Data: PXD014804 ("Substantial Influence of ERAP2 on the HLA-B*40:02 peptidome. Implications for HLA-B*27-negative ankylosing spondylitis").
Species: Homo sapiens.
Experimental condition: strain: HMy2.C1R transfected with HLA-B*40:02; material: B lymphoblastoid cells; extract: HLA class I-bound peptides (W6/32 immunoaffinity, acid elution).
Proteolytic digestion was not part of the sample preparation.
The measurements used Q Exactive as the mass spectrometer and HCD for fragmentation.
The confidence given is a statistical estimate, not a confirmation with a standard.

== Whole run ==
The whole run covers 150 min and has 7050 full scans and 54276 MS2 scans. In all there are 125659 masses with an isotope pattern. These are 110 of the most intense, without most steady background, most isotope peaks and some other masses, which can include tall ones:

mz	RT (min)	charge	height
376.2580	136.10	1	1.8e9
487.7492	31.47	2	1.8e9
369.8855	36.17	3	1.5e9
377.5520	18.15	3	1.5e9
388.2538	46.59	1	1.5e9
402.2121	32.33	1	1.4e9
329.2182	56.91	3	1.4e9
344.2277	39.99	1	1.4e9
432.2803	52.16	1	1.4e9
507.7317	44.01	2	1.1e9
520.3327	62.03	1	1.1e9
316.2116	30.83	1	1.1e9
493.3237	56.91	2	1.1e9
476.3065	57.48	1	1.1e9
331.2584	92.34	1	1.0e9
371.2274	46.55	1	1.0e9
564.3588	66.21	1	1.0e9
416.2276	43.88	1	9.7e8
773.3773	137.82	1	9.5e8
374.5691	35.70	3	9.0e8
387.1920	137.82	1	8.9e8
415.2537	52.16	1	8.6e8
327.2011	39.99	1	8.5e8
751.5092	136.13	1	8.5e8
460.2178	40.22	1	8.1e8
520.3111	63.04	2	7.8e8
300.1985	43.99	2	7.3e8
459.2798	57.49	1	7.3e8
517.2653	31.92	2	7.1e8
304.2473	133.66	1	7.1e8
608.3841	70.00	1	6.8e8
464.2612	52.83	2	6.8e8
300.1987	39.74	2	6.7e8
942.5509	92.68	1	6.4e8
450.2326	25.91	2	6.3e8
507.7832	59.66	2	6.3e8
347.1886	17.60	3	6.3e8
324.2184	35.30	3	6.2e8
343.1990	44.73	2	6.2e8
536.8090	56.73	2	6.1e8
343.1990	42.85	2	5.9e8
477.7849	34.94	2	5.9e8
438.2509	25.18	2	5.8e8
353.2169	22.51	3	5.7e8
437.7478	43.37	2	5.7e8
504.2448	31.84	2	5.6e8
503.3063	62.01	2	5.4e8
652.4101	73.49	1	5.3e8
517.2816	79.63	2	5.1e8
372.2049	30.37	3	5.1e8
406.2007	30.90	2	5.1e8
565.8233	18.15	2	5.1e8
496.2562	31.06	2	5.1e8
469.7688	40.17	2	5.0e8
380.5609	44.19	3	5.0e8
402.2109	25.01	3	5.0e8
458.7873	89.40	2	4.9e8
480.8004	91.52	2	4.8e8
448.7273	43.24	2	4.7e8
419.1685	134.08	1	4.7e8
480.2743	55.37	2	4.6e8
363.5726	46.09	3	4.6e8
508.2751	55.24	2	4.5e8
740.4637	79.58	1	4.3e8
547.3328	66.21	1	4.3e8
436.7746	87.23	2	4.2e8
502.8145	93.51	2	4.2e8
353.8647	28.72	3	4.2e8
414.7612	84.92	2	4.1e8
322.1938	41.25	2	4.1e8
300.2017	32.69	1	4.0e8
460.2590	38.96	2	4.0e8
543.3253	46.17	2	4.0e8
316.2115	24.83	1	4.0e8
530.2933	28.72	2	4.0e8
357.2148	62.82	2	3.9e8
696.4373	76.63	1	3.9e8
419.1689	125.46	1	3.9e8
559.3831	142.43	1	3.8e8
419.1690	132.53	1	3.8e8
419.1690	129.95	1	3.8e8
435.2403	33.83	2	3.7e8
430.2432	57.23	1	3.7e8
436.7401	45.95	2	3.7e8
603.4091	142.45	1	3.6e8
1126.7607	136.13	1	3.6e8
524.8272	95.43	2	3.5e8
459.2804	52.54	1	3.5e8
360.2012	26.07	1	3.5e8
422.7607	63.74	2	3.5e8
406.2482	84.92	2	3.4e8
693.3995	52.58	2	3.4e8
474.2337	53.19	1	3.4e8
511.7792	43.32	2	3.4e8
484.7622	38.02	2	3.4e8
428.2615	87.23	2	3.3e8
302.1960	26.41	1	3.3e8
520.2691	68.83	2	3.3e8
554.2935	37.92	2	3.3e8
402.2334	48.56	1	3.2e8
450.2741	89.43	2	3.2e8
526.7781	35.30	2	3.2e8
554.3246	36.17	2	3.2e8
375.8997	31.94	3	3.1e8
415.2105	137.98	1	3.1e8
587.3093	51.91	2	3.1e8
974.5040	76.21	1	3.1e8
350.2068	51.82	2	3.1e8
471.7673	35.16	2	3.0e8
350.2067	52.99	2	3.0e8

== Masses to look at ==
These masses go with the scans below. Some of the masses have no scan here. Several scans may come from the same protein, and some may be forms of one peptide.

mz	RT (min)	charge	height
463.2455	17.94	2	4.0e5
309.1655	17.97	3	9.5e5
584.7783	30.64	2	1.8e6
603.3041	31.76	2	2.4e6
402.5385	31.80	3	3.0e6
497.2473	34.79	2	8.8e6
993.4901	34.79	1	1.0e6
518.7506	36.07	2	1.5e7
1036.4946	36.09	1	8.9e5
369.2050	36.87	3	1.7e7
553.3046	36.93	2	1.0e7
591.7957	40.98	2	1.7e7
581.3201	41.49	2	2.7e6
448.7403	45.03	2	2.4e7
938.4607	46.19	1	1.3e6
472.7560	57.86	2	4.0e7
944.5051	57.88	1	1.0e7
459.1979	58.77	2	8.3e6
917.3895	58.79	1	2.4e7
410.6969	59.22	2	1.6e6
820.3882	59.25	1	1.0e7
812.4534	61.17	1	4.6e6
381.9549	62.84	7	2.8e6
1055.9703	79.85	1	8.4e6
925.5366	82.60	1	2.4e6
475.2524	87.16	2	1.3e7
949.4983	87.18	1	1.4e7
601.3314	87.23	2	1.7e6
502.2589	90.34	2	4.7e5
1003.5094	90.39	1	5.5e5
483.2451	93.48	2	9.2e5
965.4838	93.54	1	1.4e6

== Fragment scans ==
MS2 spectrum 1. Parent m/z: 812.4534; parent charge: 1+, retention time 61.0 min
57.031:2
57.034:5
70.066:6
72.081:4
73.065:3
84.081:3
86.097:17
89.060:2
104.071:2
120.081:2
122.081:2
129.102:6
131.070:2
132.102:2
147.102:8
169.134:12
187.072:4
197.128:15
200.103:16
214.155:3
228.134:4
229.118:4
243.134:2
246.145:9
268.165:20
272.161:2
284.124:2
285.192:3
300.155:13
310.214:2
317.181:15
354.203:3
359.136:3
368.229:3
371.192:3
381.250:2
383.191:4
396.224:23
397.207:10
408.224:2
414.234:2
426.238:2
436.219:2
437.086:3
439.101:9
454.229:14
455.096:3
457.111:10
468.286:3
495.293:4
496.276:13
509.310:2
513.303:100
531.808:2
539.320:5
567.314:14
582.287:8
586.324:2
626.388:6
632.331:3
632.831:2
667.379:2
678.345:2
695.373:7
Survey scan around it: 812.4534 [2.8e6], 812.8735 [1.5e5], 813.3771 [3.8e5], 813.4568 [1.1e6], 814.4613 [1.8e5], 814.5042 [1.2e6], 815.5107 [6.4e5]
What each peak is:
246.15 y2 +QV
317.18 y3 +A
513.30 y5 +PV
626.39 y6 +I
187.07 b2 +GE
300.16 b3 +I
397.21 b4 +P
496.28 b5 +V
567.31 b6 +A
695.37 b7 +Q
228.13 y2-H2O
678.35 b7-NH3
272.16 a3
539.32 a6
667.38 a7
169.13 int(PV-CO)
197.13 int(PV)
200.10 int(AQ)
243.13 int(EI)
268.17 int(PVA)
310.21 int(IPV)
381.25 int(IPVA)
396.22 int(PVAQ)
70.07 imm(P)
72.08 imm(V)
86.10 imm(L/I)
Best candidate: GEIPVAQV [almost certain, 99%]
Source protein: Diacylglycerol kinase epsilon (DGKE, P52429)

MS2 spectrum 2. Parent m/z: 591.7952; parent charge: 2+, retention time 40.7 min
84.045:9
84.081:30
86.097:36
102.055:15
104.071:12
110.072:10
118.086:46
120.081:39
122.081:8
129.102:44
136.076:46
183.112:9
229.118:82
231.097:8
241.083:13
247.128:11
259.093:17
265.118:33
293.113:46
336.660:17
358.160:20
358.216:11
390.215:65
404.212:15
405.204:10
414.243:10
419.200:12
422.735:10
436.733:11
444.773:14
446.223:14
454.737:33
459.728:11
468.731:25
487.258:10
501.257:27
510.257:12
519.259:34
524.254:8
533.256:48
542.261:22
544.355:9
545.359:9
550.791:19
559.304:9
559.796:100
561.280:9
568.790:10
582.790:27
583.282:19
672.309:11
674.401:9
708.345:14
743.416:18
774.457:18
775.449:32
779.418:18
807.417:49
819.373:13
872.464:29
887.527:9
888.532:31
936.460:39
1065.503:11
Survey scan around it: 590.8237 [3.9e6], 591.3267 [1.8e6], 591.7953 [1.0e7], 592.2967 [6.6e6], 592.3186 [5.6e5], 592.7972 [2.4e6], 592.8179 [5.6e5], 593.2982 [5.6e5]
What each peak is:
118.09 y1 +V
247.13 y2 +E
414.24 b3 +REK
561.28 b4 +M[Oxidation]
708.35 b5 +F
807.42 b6 +V
404.21 b6^2
936.46 b7 +E
468.73 b7^2
1065.50 b8 +E
533.26 b8^2
229.12 y2-H2O
358.16 y3-H2O
743.42 b6-CH4SO
872.46 b7-CH4SO
459.73 b7-H2O^2
524.25 b8-H2O^2
779.42 a6
559.80 precursor-CH4SO^2
582.79 precursor-H2O^2
583.28 precursor-NH3^2
84.05 imm(E-H2O)
84.08 imm(K-NH3)
102.06 imm(E)
120.08 imm(F)
Best candidate: REKM[Oxidation]FVEEV [almost certain, 99%]
Source protein: Alanine--tRNA ligase, cytoplasmic (AARS1, P49588)

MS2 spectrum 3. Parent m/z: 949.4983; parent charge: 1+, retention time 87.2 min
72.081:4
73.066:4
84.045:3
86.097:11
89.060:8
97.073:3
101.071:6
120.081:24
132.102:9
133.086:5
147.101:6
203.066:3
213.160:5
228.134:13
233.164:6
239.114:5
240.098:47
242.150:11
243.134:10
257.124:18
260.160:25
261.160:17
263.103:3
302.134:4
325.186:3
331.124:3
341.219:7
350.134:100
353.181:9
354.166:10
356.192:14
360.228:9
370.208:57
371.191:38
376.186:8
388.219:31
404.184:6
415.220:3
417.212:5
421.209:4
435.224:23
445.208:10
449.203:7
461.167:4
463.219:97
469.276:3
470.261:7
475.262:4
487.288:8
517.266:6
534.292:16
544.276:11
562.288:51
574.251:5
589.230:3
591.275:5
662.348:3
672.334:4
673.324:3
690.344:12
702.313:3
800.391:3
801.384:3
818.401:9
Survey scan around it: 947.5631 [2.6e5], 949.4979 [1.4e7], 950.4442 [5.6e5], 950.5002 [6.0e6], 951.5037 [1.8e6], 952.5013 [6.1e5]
What each peak is:
132.10 y1 +L
260.16 y2 +Q
388.22 y3 +Q
487.29 y4 +V
203.07 b2 +SD
350.13 b3 +F
463.22 b4 +L
562.29 b5 +V
690.34 b6 +Q
818.40 b7 +Q
242.15 y2-H2O
370.21 y3-H2O
469.28 y4-H2O
470.26 y4-NH3
445.21 b4-H2O
544.28 b5-H2O
672.33 b6-H2O
673.32 b6-NH3
800.39 b7-H2O
801.38 b7-NH3
435.22 a4
534.29 a5
662.35 a6
213.16 int(LV)
228.13 int(VQ)
233.16 int(FL-CO)
257.12 int(QQ)
261.16 int(FL)
263.10 int(DF)
341.22 int(LVQ)
356.19 int(VQQ)
360.23 int(FLV)
376.19 int(DFL)
72.08 imm(V)
84.05 imm(Q-NH3)
86.10 imm(L/I)
101.07 imm(Q)
120.08 imm(F)
Best candidate: SDFLVQQL [almost certain, 99%]
Source protein: Kelch-like ECH-associated protein 1 (KEAP1, Q14145)

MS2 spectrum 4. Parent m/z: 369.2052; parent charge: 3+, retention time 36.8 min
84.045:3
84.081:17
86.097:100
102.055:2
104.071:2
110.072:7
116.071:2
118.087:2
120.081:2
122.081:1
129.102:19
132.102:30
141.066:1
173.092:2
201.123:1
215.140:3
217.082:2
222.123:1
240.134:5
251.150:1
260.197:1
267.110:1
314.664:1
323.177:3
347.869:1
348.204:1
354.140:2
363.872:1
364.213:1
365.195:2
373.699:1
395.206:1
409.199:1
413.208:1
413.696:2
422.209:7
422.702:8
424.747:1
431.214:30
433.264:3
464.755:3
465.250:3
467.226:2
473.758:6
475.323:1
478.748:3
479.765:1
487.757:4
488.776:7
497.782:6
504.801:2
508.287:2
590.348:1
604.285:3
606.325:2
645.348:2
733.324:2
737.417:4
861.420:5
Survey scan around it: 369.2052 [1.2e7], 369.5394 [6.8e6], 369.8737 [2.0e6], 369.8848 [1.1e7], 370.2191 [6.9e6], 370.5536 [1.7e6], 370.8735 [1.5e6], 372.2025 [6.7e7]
What each peak is:
132.10 y1 +L
395.21 b3 +KEH
508.29 b4 +L
645.35 b5 +H
323.18 b5^2
373.70 b6^2 +T
861.42 b7 +D
431.21 b7^2
487.76 b8^2 +I
240.13 b2-H2O
314.66 b5-NH3^2
422.21 b7-H2O^2
422.70 b7-NH3^2
478.75 b8-H2O^2
217.08 int(TD)
251.15 int(HL)
267.11 int(EH)
354.14 int(HTD)
467.23 int(LHTD)
84.05 imm(E-H2O)
84.08 imm(K-NH3)
86.10 imm(L/I)
102.06 imm(E)
110.07 imm(H)
Best candidate: KEHLHTDIL [almost certain, 99%]
Source protein: Methyl-CpG-binding domain protein 4 (MBD4, O95243)

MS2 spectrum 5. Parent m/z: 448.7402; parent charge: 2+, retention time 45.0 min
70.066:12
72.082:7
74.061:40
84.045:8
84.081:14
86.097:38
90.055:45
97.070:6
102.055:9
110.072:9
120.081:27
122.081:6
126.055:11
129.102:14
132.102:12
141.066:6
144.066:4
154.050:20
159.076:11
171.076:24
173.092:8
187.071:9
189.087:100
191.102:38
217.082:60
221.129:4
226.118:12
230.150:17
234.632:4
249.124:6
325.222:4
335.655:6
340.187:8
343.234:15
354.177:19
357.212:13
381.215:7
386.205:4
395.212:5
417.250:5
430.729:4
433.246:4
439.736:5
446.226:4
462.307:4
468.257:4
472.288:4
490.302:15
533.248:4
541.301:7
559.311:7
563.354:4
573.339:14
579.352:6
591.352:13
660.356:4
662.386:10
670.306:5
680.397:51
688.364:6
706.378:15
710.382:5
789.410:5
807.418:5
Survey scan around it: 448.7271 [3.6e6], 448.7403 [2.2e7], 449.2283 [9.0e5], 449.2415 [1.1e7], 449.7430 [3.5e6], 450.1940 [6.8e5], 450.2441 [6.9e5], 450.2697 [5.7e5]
What each peak is:
90.06 y1 +A
191.10 y2 +T
579.35 y5 +KIF
680.40 y6 +T
217.08 b2 +SE
446.23 b4 +TK
559.31 b5 +I
706.38 b6 +F
807.42 b7 +T
173.09 y2-H2O
433.25 y4-H2O
662.39 y6-H2O
541.30 b5-H2O
688.36 b6-H2O
789.41 b7-H2O
395.21 b7-H2O^2
189.09 a2
439.74 precursor-H2O^2
221.13 int(FT-CO)
230.15 int(TK)
249.12 int(FT)
325.22 int(TKI-H2O)
343.23 int(TKI)
490.30 int(TKIF)
74.06 imm(T)
84.05 imm(E-H2O)
84.08 imm(K-NH3)
86.10 imm(L/I)
102.06 imm(E)
120.08 imm(F)
Best candidate: SETKIFTA [almost certain, 99%]
Source protein: Ubiquitin-associated protein 2-like (UBAP2L, Q14157)

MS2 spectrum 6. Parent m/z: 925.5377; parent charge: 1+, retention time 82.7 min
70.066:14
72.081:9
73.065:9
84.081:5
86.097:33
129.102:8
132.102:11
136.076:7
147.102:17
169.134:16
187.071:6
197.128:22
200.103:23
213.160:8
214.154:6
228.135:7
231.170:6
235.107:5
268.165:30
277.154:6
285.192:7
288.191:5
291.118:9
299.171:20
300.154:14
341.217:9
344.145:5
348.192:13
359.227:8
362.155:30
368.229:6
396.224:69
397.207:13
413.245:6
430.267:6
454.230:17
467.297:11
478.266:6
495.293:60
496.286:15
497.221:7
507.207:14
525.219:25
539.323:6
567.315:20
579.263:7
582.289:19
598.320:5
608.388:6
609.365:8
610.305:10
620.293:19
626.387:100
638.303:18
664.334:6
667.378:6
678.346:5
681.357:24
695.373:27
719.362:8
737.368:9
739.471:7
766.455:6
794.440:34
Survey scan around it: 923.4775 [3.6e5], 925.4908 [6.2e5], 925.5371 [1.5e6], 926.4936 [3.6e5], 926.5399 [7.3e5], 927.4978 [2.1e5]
Relative to scan 1, this peptide measures about 113.08 Da heavier. The peaks in common include scan 1's b2, b3, b4, b6 and b7. Shifted by that mass: scan 1's y2 to 359.23 (y3 here), y3 to 430.27 (y4 here), y5 to 626.39 (y6 here), y6 to 739.47 (y7 here).
What each peak is:
132.10 y1 +L
231.17 y2 +V
359.23 y3 +Q
430.27 y4 +A
626.39 y6 +PV
739.47 y7 +I
187.07 b2 +GE
300.15 b3 +I
397.21 b4 +P
567.32 b6 +VA
695.37 b7 +Q
794.44 b8 +V
213.16 y2-H2O
341.22 y3-H2O
609.37 y6-NH3
478.27 b5-H2O
678.35 b7-NH3
539.32 a6
667.38 a7
268.17 int(PVA)
299.17 int(VAQ)
396.22 int(PVAQ)
495.29 int(PVAQV)
70.07 imm(P)
72.08 imm(V)
86.10 imm(L/I)
Best candidate: GEIPVAQVL [almost certain, 99%]
Source protein: Diacylglycerol kinase epsilon (DGKE, P52429)

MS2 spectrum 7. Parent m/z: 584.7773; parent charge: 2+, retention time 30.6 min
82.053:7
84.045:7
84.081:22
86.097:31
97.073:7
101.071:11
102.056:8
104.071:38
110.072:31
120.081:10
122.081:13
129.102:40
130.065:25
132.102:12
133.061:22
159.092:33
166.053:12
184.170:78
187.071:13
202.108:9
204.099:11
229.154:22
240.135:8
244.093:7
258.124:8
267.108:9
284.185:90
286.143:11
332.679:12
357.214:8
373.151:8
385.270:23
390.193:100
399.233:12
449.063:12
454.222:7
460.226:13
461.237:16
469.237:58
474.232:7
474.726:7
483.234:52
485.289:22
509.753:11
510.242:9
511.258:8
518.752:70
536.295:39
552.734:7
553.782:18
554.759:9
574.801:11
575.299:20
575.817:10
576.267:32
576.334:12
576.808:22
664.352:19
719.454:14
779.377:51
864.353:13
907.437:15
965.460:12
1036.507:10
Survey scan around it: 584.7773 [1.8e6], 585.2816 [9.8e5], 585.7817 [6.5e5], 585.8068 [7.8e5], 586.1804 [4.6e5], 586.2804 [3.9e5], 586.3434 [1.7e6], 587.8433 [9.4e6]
What each peak is:
133.06 y1 +N
204.10 y2 +A
399.23 b3 +REI
536.30 b4 +H
664.35 b5 +Q
332.68 b5^2
779.38 b6 +D
390.19 b6^2
965.46 b7 +W
483.23 b7^2
1036.51 b8 +A
518.75 b8^2
187.07 y2-NH3
373.15 y3-NH3
474.23 b7-H2O^2
474.73 b7-NH3^2
509.75 b8-H2O^2
510.24 b8-NH3^2
576.27 precursor-NH3^2
244.09 int(QD)
258.12 int(WA)
84.05 imm(E-H2O)
86.10 imm(L/I)
101.07 imm(Q)
102.06 imm(E)
110.07 imm(H)
159.09 imm(W)
Best candidate: REIHQDWAN [almost certain, 99%]
Source protein: Protein BRICK1 (BRK1, Q8WUW1)

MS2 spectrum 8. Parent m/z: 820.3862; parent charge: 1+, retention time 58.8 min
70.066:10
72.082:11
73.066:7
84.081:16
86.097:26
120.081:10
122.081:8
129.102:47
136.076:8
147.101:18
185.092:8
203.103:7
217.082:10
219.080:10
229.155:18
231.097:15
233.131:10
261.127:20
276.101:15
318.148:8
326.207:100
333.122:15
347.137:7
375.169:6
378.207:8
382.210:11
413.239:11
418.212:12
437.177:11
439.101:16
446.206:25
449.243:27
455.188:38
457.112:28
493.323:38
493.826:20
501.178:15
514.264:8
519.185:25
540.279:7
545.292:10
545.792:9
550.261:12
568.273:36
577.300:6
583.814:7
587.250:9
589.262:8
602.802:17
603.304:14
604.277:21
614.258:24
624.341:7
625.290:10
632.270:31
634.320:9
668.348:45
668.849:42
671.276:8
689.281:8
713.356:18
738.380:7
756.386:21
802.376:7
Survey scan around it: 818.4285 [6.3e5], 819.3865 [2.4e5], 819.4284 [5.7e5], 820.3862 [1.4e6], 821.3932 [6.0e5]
What each peak is:
449.24 y4
577.30 y6 +GA
634.32 y7 +G
519.19 b6
632.27 b7 +L
455.19 b6-CH4SO
501.18 b6-H2O
568.27 b7-CH4SO
614.26 b7-H2O
625.29 b8-CH4SO
671.28 b8-H2O
604.28 a7
756.39 precursor-CH4SO
802.38 precursor-H2O
86.10 imm(L/I)
Best candidate: GEGGAM[Oxidation]LGL [almost certain, 99%]
Source protein: 26S proteasome non-ATPase regulatory subunit 4 (PSMD4, P55036)

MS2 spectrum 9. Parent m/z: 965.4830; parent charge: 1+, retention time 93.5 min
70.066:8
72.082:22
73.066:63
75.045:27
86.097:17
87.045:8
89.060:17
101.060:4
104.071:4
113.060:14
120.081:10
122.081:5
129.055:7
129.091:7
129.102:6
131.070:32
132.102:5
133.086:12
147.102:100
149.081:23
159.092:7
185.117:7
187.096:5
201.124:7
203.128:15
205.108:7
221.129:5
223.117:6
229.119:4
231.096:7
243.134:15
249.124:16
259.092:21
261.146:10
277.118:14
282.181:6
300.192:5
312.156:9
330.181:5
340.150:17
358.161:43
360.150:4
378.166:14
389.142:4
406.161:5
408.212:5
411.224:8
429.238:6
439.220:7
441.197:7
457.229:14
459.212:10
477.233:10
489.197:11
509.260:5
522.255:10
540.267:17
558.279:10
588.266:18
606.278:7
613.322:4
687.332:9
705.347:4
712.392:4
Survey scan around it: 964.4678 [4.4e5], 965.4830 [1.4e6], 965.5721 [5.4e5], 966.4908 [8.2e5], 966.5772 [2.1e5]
What each peak is:
132.10 y1 +L
261.15 y2 +E
408.21 y3 +F
509.26 y4 +T
259.09 b2 +EE
358.16 b3 +V
457.23 b4 +V
558.28 b5 +T
705.35 b6 +F
243.13 y2-H2O
439.22 b4-H2O
540.27 b5-H2O
687.33 b6-H2O
231.10 a2
429.24 a4
282.18 int(VVT-H2O)
300.19 int(VVT)
378.17 int(TFE)
477.23 int(VTFE)
72.08 imm(V)
86.10 imm(L/I)
120.08 imm(F)
Best candidate: EEVVTFEL [almost certain, 99%]
Source protein: E3 ubiquitin-protein ligase makorin-1 (MKRN1, Q9UHC7)

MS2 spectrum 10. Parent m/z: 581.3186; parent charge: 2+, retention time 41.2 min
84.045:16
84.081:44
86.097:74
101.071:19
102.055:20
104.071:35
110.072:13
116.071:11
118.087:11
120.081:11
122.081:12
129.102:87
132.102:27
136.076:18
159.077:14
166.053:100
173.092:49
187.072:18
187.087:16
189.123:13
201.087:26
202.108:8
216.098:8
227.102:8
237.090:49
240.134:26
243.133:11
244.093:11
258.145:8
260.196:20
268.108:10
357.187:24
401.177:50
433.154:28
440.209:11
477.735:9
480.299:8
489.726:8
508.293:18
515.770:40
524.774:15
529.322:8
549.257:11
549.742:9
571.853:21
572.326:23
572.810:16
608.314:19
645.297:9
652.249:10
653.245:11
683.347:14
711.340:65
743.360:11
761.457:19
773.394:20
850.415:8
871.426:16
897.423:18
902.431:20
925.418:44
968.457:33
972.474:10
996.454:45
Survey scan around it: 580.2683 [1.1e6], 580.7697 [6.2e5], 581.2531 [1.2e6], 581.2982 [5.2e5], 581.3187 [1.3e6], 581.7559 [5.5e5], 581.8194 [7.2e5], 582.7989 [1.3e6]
What each peak is:
132.10 y1 +L
260.20 y2 +K
761.46 y6
401.18 b3 +RED
645.30 b5 +PF
773.39 b6 +K
902.43 b7 +E
515.77 b8^2 +K
84.05 imm(E-H2O)
84.08 imm(K-NH3)
86.10 imm(L/I)
102.06 imm(E)
120.08 imm(F)
Best candidate: REDPFKEKL [almost certain, 98%]
Source protein: Interferon-induced helicase C domain-containing protein 1 (IFIH1, Q9BYX4)

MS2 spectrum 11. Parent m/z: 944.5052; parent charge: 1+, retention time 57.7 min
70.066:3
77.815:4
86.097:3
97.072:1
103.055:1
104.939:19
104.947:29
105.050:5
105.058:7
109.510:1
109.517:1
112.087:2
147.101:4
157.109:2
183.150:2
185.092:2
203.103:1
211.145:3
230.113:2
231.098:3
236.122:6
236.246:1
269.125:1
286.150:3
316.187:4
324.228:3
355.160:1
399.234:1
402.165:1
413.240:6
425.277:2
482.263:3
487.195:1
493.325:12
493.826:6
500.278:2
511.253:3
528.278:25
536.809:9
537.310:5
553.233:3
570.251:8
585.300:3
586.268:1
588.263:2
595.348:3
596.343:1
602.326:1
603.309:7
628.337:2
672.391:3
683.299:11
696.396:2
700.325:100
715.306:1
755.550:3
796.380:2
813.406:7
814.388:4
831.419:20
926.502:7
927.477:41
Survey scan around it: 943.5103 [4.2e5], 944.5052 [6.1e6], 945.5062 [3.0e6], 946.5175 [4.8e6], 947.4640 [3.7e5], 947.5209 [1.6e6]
What each peak is:
286.15 b2 +RE
399.23 b3 +I
528.28 b4 +E
585.30 b5 +G
700.33 b6 +D
813.41 b7 +L
511.25 b4-NH3
683.30 b6-NH3
796.38 b7-NH3
500.28 a4
926.50 precursor-H2O
927.48 precursor-NH3
86.10 imm(L/I)
112.09 imm(R-NH3)
Best candidate: REIEGDLL [highly likely, 95%]
Source protein: 18S rRNA (guanine-N(7))-methyltransferase (BUD23, O43709)

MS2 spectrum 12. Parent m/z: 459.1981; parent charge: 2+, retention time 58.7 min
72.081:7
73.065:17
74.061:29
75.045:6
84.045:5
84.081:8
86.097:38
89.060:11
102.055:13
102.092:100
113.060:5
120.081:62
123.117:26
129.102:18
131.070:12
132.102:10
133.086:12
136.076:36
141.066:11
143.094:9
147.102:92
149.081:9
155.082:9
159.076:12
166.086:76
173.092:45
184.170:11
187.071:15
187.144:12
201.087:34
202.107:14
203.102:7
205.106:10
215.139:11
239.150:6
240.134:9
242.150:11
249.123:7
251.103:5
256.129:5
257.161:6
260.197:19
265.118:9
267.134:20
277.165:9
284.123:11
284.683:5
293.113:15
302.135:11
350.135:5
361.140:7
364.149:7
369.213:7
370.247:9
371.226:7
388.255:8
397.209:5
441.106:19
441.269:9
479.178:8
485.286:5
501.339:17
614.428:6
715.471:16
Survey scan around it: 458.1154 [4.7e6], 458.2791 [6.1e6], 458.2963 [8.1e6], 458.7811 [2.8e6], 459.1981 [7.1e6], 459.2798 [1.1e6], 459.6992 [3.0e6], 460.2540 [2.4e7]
What each peak is:
166.09 y1 +F
267.13 y2 +T
187.07 b2 +AD
350.14 b3 +Y
479.18 b4 +E
249.12 y2-H2O
159.08 a2
284.12 int(EAT-H2O)
302.14 int(EAT)
364.15 int(YEA)
74.06 imm(T)
84.05 imm(E-H2O)
102.06 imm(E)
120.08 imm(F)
136.08 imm(Y)
Best candidate: ADYEATTF [highly likely, 95%]
Source protein: Translocon-associated protein subunit gamma (SSR3, Q9UNL2)

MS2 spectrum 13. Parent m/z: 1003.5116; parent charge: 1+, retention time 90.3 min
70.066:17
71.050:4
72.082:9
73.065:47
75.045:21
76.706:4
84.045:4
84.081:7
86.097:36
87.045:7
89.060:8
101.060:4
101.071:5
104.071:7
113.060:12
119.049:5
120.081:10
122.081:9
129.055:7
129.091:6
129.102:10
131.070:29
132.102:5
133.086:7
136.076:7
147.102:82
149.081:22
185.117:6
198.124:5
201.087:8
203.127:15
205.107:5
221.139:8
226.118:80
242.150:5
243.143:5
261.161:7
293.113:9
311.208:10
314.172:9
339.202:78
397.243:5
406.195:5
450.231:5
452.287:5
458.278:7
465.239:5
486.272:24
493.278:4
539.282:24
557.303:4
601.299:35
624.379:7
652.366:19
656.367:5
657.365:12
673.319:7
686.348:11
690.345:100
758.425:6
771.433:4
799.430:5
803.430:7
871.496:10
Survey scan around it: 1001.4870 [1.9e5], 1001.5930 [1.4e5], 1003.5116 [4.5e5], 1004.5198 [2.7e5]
What each peak is:
465.24 y4
690.35 y6 +PQ
803.43 y7 +I
201.09 b2 +AE
314.17 b3 +I
539.28 b5 +PQ
652.37 b6 +I
799.43 b7 +F
673.32 y6-NH3
339.20 int(IPQ)
452.29 int(IPQI)
486.27 int(PQIF)
601.30 int(PQIFD)
70.07 imm(P)
84.05 imm(E-H2O)
86.10 imm(L/I)
101.07 imm(Q)
120.08 imm(F)
Best candidate: AEIPQIFDA [almost certain, 98%]
Source protein: Exportin-1 (XPO1, O14980)

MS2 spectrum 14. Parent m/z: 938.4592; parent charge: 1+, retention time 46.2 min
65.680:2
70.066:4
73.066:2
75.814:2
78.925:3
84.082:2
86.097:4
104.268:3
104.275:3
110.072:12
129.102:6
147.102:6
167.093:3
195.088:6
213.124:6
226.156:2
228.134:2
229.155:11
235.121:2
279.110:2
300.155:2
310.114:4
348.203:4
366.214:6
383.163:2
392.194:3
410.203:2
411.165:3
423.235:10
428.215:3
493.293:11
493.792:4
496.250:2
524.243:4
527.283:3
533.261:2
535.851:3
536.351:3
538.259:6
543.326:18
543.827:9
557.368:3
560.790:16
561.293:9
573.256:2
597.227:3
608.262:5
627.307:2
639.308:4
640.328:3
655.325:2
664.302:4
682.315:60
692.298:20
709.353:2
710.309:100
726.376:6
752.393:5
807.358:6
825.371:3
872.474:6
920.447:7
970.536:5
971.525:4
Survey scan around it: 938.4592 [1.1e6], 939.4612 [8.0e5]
What each peak is:
229.16 y2 +LP
366.21 y3 +H
423.24 y4 +G
639.31 y6 +SE
752.39 y7 +I
300.16 b3 +GEI
573.26 b6 +SEG
710.31 b7 +H
348.20 y3-H2O
692.30 b7-H2O
682.32 a7
920.45 precursor-H2O
167.09 int(GH-CO)
195.09 int(GH)
411.17 int(SEGH)
70.07 imm(P)
86.10 imm(L/I)
110.07 imm(H)
Best candidate: GEISEGHLP [almost certain, 99%]
Source protein: Probable oxidoreductase PXDNL (PXDNL, A1KZ92)

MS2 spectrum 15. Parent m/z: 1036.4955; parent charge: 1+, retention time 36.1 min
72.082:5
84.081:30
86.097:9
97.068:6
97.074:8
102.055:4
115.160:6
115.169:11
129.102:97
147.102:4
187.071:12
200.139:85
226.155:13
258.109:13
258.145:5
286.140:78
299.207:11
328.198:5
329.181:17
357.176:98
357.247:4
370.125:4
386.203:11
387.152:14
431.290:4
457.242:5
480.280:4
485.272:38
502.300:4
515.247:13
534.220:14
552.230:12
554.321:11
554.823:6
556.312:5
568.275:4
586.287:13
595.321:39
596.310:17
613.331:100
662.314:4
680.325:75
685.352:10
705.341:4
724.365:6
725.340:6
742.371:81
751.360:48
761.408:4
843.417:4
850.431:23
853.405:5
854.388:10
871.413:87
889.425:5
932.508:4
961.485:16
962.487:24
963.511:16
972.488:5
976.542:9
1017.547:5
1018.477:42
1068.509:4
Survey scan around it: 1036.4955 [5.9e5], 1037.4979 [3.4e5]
What each peak is:
552.23 y4
680.33 y5 +K
751.36 y6 +A
850.43 y7 +V
187.07 b2 +GE
286.14 b3 +V
357.18 b4 +A
485.27 b5 +K
613.33 b6 +Q
742.37 b7 +E
871.41 b8 +E
534.22 y4-H2O
662.31 y5-H2O
595.32 b6-H2O
596.31 b6-NH3
724.37 b7-H2O
725.34 b7-NH3
853.41 b8-H2O
854.39 b8-NH3
258.15 a3
329.18 a4
843.42 a8
1018.48 precursor-H2O
200.14 int(AK)
258.11 int(QE)
299.21 int(VAK)
328.20 int(AKQ)
386.20 int(KQE)
387.15 int(QEE)
457.24 int(AKQE)
515.25 int(KQEE)
72.08 imm(V)
84.08 imm(K-NH3)
102.06 imm(E)
Best candidate: GEVAKQEEF [almost certain, 99%]
Source protein: Kelch-like ECH-associated protein 1 (KEAP1, Q14145)

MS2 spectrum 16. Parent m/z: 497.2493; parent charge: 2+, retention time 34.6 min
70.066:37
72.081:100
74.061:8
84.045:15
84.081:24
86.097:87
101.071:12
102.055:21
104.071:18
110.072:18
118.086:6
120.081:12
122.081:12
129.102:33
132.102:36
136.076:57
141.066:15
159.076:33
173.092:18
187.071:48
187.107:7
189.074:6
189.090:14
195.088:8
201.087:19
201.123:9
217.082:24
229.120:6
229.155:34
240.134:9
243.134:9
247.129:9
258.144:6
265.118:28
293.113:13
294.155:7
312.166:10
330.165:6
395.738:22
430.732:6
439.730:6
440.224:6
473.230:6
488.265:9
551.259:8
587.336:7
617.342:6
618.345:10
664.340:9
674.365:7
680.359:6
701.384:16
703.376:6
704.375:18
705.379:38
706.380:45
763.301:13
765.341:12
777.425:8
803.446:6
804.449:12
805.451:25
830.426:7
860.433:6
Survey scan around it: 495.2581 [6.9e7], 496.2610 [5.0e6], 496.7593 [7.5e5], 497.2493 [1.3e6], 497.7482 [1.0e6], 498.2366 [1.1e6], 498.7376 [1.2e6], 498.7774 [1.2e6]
What each peak is:
132.10 y1 +L
229.16 y2 +P
701.38 y6
830.43 y7 +E
293.11 b2 +YE
765.34 b6
265.12 a2
70.07 imm(P)
84.05 imm(E-H2O)
84.08 imm(K-NH3)
86.10 imm(L/I)
101.07 imm(Q)
102.06 imm(E)
136.08 imm(Y)
Best candidate: YEEKQSPL [highly likely, 90%]
Source protein: COMM domain-containing protein 4 (COMMD4, Q9H0A8)

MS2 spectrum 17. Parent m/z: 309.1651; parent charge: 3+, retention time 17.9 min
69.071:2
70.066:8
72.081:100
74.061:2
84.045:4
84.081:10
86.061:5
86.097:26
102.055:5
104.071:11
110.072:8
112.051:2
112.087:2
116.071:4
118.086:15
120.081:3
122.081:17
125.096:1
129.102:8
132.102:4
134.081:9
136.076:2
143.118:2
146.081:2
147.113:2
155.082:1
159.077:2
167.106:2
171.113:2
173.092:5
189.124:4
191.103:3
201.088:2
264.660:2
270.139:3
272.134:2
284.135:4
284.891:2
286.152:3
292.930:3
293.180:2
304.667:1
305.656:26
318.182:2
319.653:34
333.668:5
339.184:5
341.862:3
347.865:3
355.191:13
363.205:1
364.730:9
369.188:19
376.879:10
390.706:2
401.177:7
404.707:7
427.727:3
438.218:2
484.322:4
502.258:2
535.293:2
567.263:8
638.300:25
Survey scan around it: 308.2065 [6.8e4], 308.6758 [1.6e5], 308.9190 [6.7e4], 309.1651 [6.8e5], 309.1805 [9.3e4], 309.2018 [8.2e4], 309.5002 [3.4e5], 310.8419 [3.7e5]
What each peak is:
118.09 y1 +V
189.12 y2 +A
363.21 y7^2
427.73 y8^2 +E
201.09 b2 +AE
638.30 b6
319.65 b6^2
369.19 b7^2 +V
404.71 b8^2 +A
171.11 y2-H2O
173.09 a2
286.15 int(ER)
438.22 int(RSGH)
72.08 imm(V)
84.05 imm(E-H2O)
102.06 imm(E)
110.07 imm(H)
112.09 imm(R-NH3)
Best candidate: AERSGHVAV [highly likely, 85%]; anything else [less likely, 15%]
Source protein: Kelch domain-containing protein 2 (KLHDC2, Q9Y2U9)

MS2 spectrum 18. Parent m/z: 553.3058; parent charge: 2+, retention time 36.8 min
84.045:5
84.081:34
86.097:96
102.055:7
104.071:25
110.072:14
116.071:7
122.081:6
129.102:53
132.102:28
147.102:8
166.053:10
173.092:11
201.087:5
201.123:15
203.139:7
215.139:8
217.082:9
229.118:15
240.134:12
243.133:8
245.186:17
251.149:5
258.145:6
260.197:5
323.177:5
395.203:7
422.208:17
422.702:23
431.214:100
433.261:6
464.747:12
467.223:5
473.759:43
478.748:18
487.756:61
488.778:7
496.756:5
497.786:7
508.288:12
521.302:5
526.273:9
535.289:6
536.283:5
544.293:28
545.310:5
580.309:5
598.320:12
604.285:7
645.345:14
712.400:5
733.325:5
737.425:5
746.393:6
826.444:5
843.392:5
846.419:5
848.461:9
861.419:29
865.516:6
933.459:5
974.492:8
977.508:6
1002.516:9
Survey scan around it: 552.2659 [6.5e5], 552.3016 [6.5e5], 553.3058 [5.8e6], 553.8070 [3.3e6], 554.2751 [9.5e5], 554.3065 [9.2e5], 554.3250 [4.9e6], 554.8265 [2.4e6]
The same neutral mass as scan 4, at another charge and at about the same time. Shared peaks include that scan's b3, b4, b5, b5^2, b7, b7^2, b8^2 and y1.
What each peak is:
132.10 y1 +L
245.19 y2 +I
598.32 y5 +HTD
848.46 y7 +HL
977.51 y8 +E
258.15 b2 +KE
395.20 b3 +H
508.29 b4 +L
645.35 b5 +H
323.18 b5^2
746.39 b6 +T
861.42 b7 +D
431.21 b7^2
487.76 b8^2 +I
580.31 y5-H2O
240.13 b2-H2O
422.21 b7-H2O^2
422.70 b7-NH3^2
478.75 b8-H2O^2
544.29 precursor-H2O^2
201.12 int(DI-CO)
217.08 int(TD)
229.12 int(DI)
251.15 int(HL)
467.22 int(LHTD)
84.05 imm(E-H2O)
84.08 imm(K-NH3)
86.10 imm(L/I)
102.06 imm(E)
110.07 imm(H)
Best candidate: KEHLHTDIL [almost certain, 99%]
Source protein: Methyl-CpG-binding domain protein 4 (MBD4, O95243)

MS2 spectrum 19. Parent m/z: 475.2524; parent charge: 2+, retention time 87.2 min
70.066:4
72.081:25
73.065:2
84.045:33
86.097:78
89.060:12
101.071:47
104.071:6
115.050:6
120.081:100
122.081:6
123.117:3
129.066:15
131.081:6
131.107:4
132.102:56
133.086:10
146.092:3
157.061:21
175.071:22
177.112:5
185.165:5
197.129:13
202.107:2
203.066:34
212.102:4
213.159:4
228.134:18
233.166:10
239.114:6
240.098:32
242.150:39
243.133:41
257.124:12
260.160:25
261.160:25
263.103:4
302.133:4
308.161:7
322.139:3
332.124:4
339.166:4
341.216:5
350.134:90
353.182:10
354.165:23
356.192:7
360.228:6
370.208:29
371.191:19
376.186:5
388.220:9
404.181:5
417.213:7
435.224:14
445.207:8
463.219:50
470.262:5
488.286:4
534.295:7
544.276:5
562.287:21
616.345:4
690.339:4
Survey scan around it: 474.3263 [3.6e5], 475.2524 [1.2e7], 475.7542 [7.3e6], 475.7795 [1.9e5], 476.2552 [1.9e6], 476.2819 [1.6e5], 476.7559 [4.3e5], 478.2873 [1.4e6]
Same neutral mass as scan 3, at another charge and at about the same time. Shared peaks include that scan's b2, b3, b4, b5, b6, y1, y2 and y3.
What each peak is:
132.10 y1 +L
260.16 y2 +Q
388.22 y3 +Q
203.07 b2 +SD
350.13 b3 +F
463.22 b4 +L
562.29 b5 +V
690.34 b6 +Q
242.15 y2-H2O
243.13 y2-NH3
370.21 y3-H2O
371.19 y3-NH3
470.26 y4-NH3
332.12 b3-H2O
445.21 b4-H2O
544.28 b5-H2O
175.07 a2
322.14 a3
435.22 a4
534.30 a5
185.17 int(LV-CO)
213.16 int(LV)
228.13 int(VQ)
233.17 int(FL-CO)
257.12 int(QQ)
261.16 int(FL)
263.10 int(DF)
341.22 int(LVQ)
356.19 int(VQQ)
360.23 int(FLV)
376.19 int(DFL)
488.29 int(FLVQ)
72.08 imm(V)
84.05 imm(Q-NH3)
86.10 imm(L/I)
101.07 imm(Q)
120.08 imm(F)
Best candidate: SDFLVQQL [almost certain, 99%]
Source protein: Kelch-like ECH-associated protein 1 (KEAP1, Q14145)

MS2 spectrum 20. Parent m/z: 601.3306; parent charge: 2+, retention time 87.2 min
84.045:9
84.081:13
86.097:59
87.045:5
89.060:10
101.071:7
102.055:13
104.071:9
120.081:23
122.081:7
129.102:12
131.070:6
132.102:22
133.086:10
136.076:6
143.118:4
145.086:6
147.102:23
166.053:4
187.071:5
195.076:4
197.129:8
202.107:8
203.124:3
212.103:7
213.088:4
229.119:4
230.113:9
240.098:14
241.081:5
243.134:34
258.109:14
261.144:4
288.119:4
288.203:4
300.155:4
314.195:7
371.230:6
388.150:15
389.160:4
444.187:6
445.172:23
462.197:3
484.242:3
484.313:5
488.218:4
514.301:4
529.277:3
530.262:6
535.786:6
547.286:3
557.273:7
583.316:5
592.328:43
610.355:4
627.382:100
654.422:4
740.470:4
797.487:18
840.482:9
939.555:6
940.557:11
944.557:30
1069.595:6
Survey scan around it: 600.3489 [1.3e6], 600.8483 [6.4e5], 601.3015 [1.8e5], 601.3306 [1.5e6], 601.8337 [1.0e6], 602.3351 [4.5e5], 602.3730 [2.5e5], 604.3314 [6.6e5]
What each peak is:
132.10 y1 +L
288.20 y2 +R
627.38 y5 +PIE
314.20 y5^2
740.47 y6 +I
797.49 y7 +G
944.56 y8 +F
258.11 b2 +QE
462.20 b4 +FG
535.79 b9^2
610.36 y5-NH3
240.10 b2-H2O
241.08 b2-NH3
388.15 b3-NH3
444.19 b4-H2O
445.17 b4-NH3
557.27 b5-H2O
101.07 a1
230.11 a2
592.33 precursor-H2O^2
243.13 int(IE)
84.05 imm(E-H2O)
86.10 imm(L/I)
102.06 imm(E)
120.08 imm(F)
Best candidate: QEFGIPIERL [almost certain, 99%]
Source protein: Alanine--tRNA ligase, cytoplasmic (AARS1, P49588)

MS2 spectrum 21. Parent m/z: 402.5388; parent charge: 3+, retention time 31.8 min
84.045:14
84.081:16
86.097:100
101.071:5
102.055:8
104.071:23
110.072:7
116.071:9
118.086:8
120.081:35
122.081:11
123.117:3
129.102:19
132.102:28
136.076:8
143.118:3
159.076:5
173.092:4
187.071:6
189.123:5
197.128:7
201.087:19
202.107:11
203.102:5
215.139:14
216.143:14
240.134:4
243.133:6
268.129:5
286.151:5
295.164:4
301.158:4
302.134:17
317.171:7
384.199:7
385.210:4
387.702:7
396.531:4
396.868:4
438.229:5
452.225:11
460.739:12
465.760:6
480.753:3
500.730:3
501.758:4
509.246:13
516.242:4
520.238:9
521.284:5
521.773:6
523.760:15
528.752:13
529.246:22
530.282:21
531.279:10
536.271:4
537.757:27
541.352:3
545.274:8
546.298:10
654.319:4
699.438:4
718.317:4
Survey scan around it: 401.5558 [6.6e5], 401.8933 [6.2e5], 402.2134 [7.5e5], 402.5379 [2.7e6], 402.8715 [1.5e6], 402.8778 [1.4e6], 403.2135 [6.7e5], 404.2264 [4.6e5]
What each peak is:
132.10 y1 +L
189.12 y2 +G
286.15 b2 +RE
295.16 b4^2 +FR
387.70 b6^2 +GQ
452.23 b7^2 +E
509.25 b8^2 +N
537.76 b9^2 +G
500.73 b8-NH3^2
528.75 b9-H2O^2
529.25 b9-NH3^2
396.53 precursor-H2O^3
84.05 imm(E-H2O)
86.10 imm(L/I)
101.07 imm(Q)
102.06 imm(E)
120.08 imm(F)
396.87 precursor-H2O^3+i
Best candidate: REFRGQENGL [almost certain, 99%]
Source protein: Ubiquitin-associated protein 2-like (UBAP2L, Q14157)

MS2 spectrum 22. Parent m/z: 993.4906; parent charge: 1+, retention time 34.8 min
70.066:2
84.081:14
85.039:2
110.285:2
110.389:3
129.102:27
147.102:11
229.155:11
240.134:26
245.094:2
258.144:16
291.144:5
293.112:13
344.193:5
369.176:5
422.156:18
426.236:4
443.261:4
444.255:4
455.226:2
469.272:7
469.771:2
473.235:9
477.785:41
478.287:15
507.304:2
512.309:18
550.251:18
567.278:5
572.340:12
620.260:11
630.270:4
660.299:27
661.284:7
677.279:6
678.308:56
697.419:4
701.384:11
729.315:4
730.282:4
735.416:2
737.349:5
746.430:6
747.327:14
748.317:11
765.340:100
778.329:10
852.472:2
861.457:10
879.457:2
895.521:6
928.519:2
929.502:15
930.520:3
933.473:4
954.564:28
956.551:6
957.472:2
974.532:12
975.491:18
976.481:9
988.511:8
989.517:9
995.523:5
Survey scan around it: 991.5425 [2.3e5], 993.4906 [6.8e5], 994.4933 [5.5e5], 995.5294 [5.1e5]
Same neutral mass as scan 16, in a different charge state and at about the same time. Recurring here: scan 16's b2, b6, y2 and y6.
What each peak is:
229.16 y2 +PL
572.34 y5 +KQS
701.38 y6 +E
293.11 b2 +YE
422.16 b3 +E
550.25 b4 +K
678.31 b5 +Q
765.34 b6 +S
426.24 y4-H2O
660.30 b5-H2O
661.28 b5-NH3
747.33 b6-H2O
748.32 b6-NH3
737.35 a6
240.13 int(EK-H2O)
258.14 int(EK)
344.19 int(KQS)
473.24 int(EKQS)
70.07 imm(P)
84.08 imm(K-NH3)
Best candidate: YEEKQSPL [almost certain, 99%]
Source protein: COMM domain-containing protein 4 (COMMD4, Q9H0A8)

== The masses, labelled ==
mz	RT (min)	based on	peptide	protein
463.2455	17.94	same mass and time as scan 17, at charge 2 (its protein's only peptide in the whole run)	AERSGHVAV	KLHDC2 (rests on one peptide)
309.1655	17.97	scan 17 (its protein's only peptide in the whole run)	AERSGHVAV	KLHDC2 (rests on one peptide)
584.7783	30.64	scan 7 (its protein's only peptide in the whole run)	REIHQDWAN	BRK1 (rests on one peptide)
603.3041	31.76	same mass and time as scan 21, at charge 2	REFRGQENGL	UBAP2L
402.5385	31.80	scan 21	REFRGQENGL	UBAP2L
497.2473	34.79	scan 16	YEEKQSPL	COMMD4
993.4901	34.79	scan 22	YEEKQSPL	COMMD4
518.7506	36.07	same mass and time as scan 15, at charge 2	GEVAKQEEF	KEAP1
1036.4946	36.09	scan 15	GEVAKQEEF	KEAP1
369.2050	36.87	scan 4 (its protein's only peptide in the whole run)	KEHLHTDIL	MBD4 (rests on one peptide)
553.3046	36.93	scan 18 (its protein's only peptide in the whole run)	KEHLHTDIL	MBD4 (rests on one peptide)
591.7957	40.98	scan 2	REKM[Oxidation]FVEEV	AARS1
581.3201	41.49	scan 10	REDPFKEKL	IFIH1
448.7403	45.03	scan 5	SETKIFTA	UBAP2L
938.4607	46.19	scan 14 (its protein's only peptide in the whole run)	GEISEGHLP	PXDNL (rests on one peptide)
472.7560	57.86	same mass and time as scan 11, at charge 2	REIEGDLL	BUD23
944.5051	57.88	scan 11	REIEGDLL	BUD23
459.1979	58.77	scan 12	ADYEATTF	SSR3
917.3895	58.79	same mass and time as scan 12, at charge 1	ADYEATTF	SSR3
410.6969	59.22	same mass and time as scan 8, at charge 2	GEGGAM[Oxidation]LGL	PSMD4
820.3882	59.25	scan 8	GEGGAM[Oxidation]LGL	PSMD4
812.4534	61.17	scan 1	GEIPVAQV	DGKE
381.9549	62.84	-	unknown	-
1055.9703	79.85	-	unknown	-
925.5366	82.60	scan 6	GEIPVAQVL	DGKE
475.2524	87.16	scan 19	SDFLVQQL	KEAP1
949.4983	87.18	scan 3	SDFLVQQL	KEAP1
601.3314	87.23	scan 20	QEFGIPIERL	AARS1
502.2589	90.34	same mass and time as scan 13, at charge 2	AEIPQIFDA	XPO1
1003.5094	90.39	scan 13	AEIPQIFDA	XPO1
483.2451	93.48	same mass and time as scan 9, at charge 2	EEVVTFEL	MKRN1
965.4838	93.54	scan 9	EEVVTFEL	MKRN1

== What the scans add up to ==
- Scans 1 and 6: 2 peptides of Diacylglycerol kinase epsilon (DGKE, P52429). These scans cover residues 328-336 of its 567 residues.
- Scans 2 and 20: 2 peptides of Alanine--tRNA ligase, cytoplasmic (AARS1, P49588). These scans cover residues 124-133 and 511-519 of its 968 residues.
- Scans 3, 15 and 19: 2 peptides of Kelch-like ECH-associated protein 1 (KEAP1, Q14145). These scans cover residues 172-179 and 212-220 of its 624 residues.
- Scans 5 and 21: 2 peptides of Ubiquitin-associated protein 2-like (UBAP2L, Q14157). These scans cover residues 148-157 and 254-261 of its 1087 residues.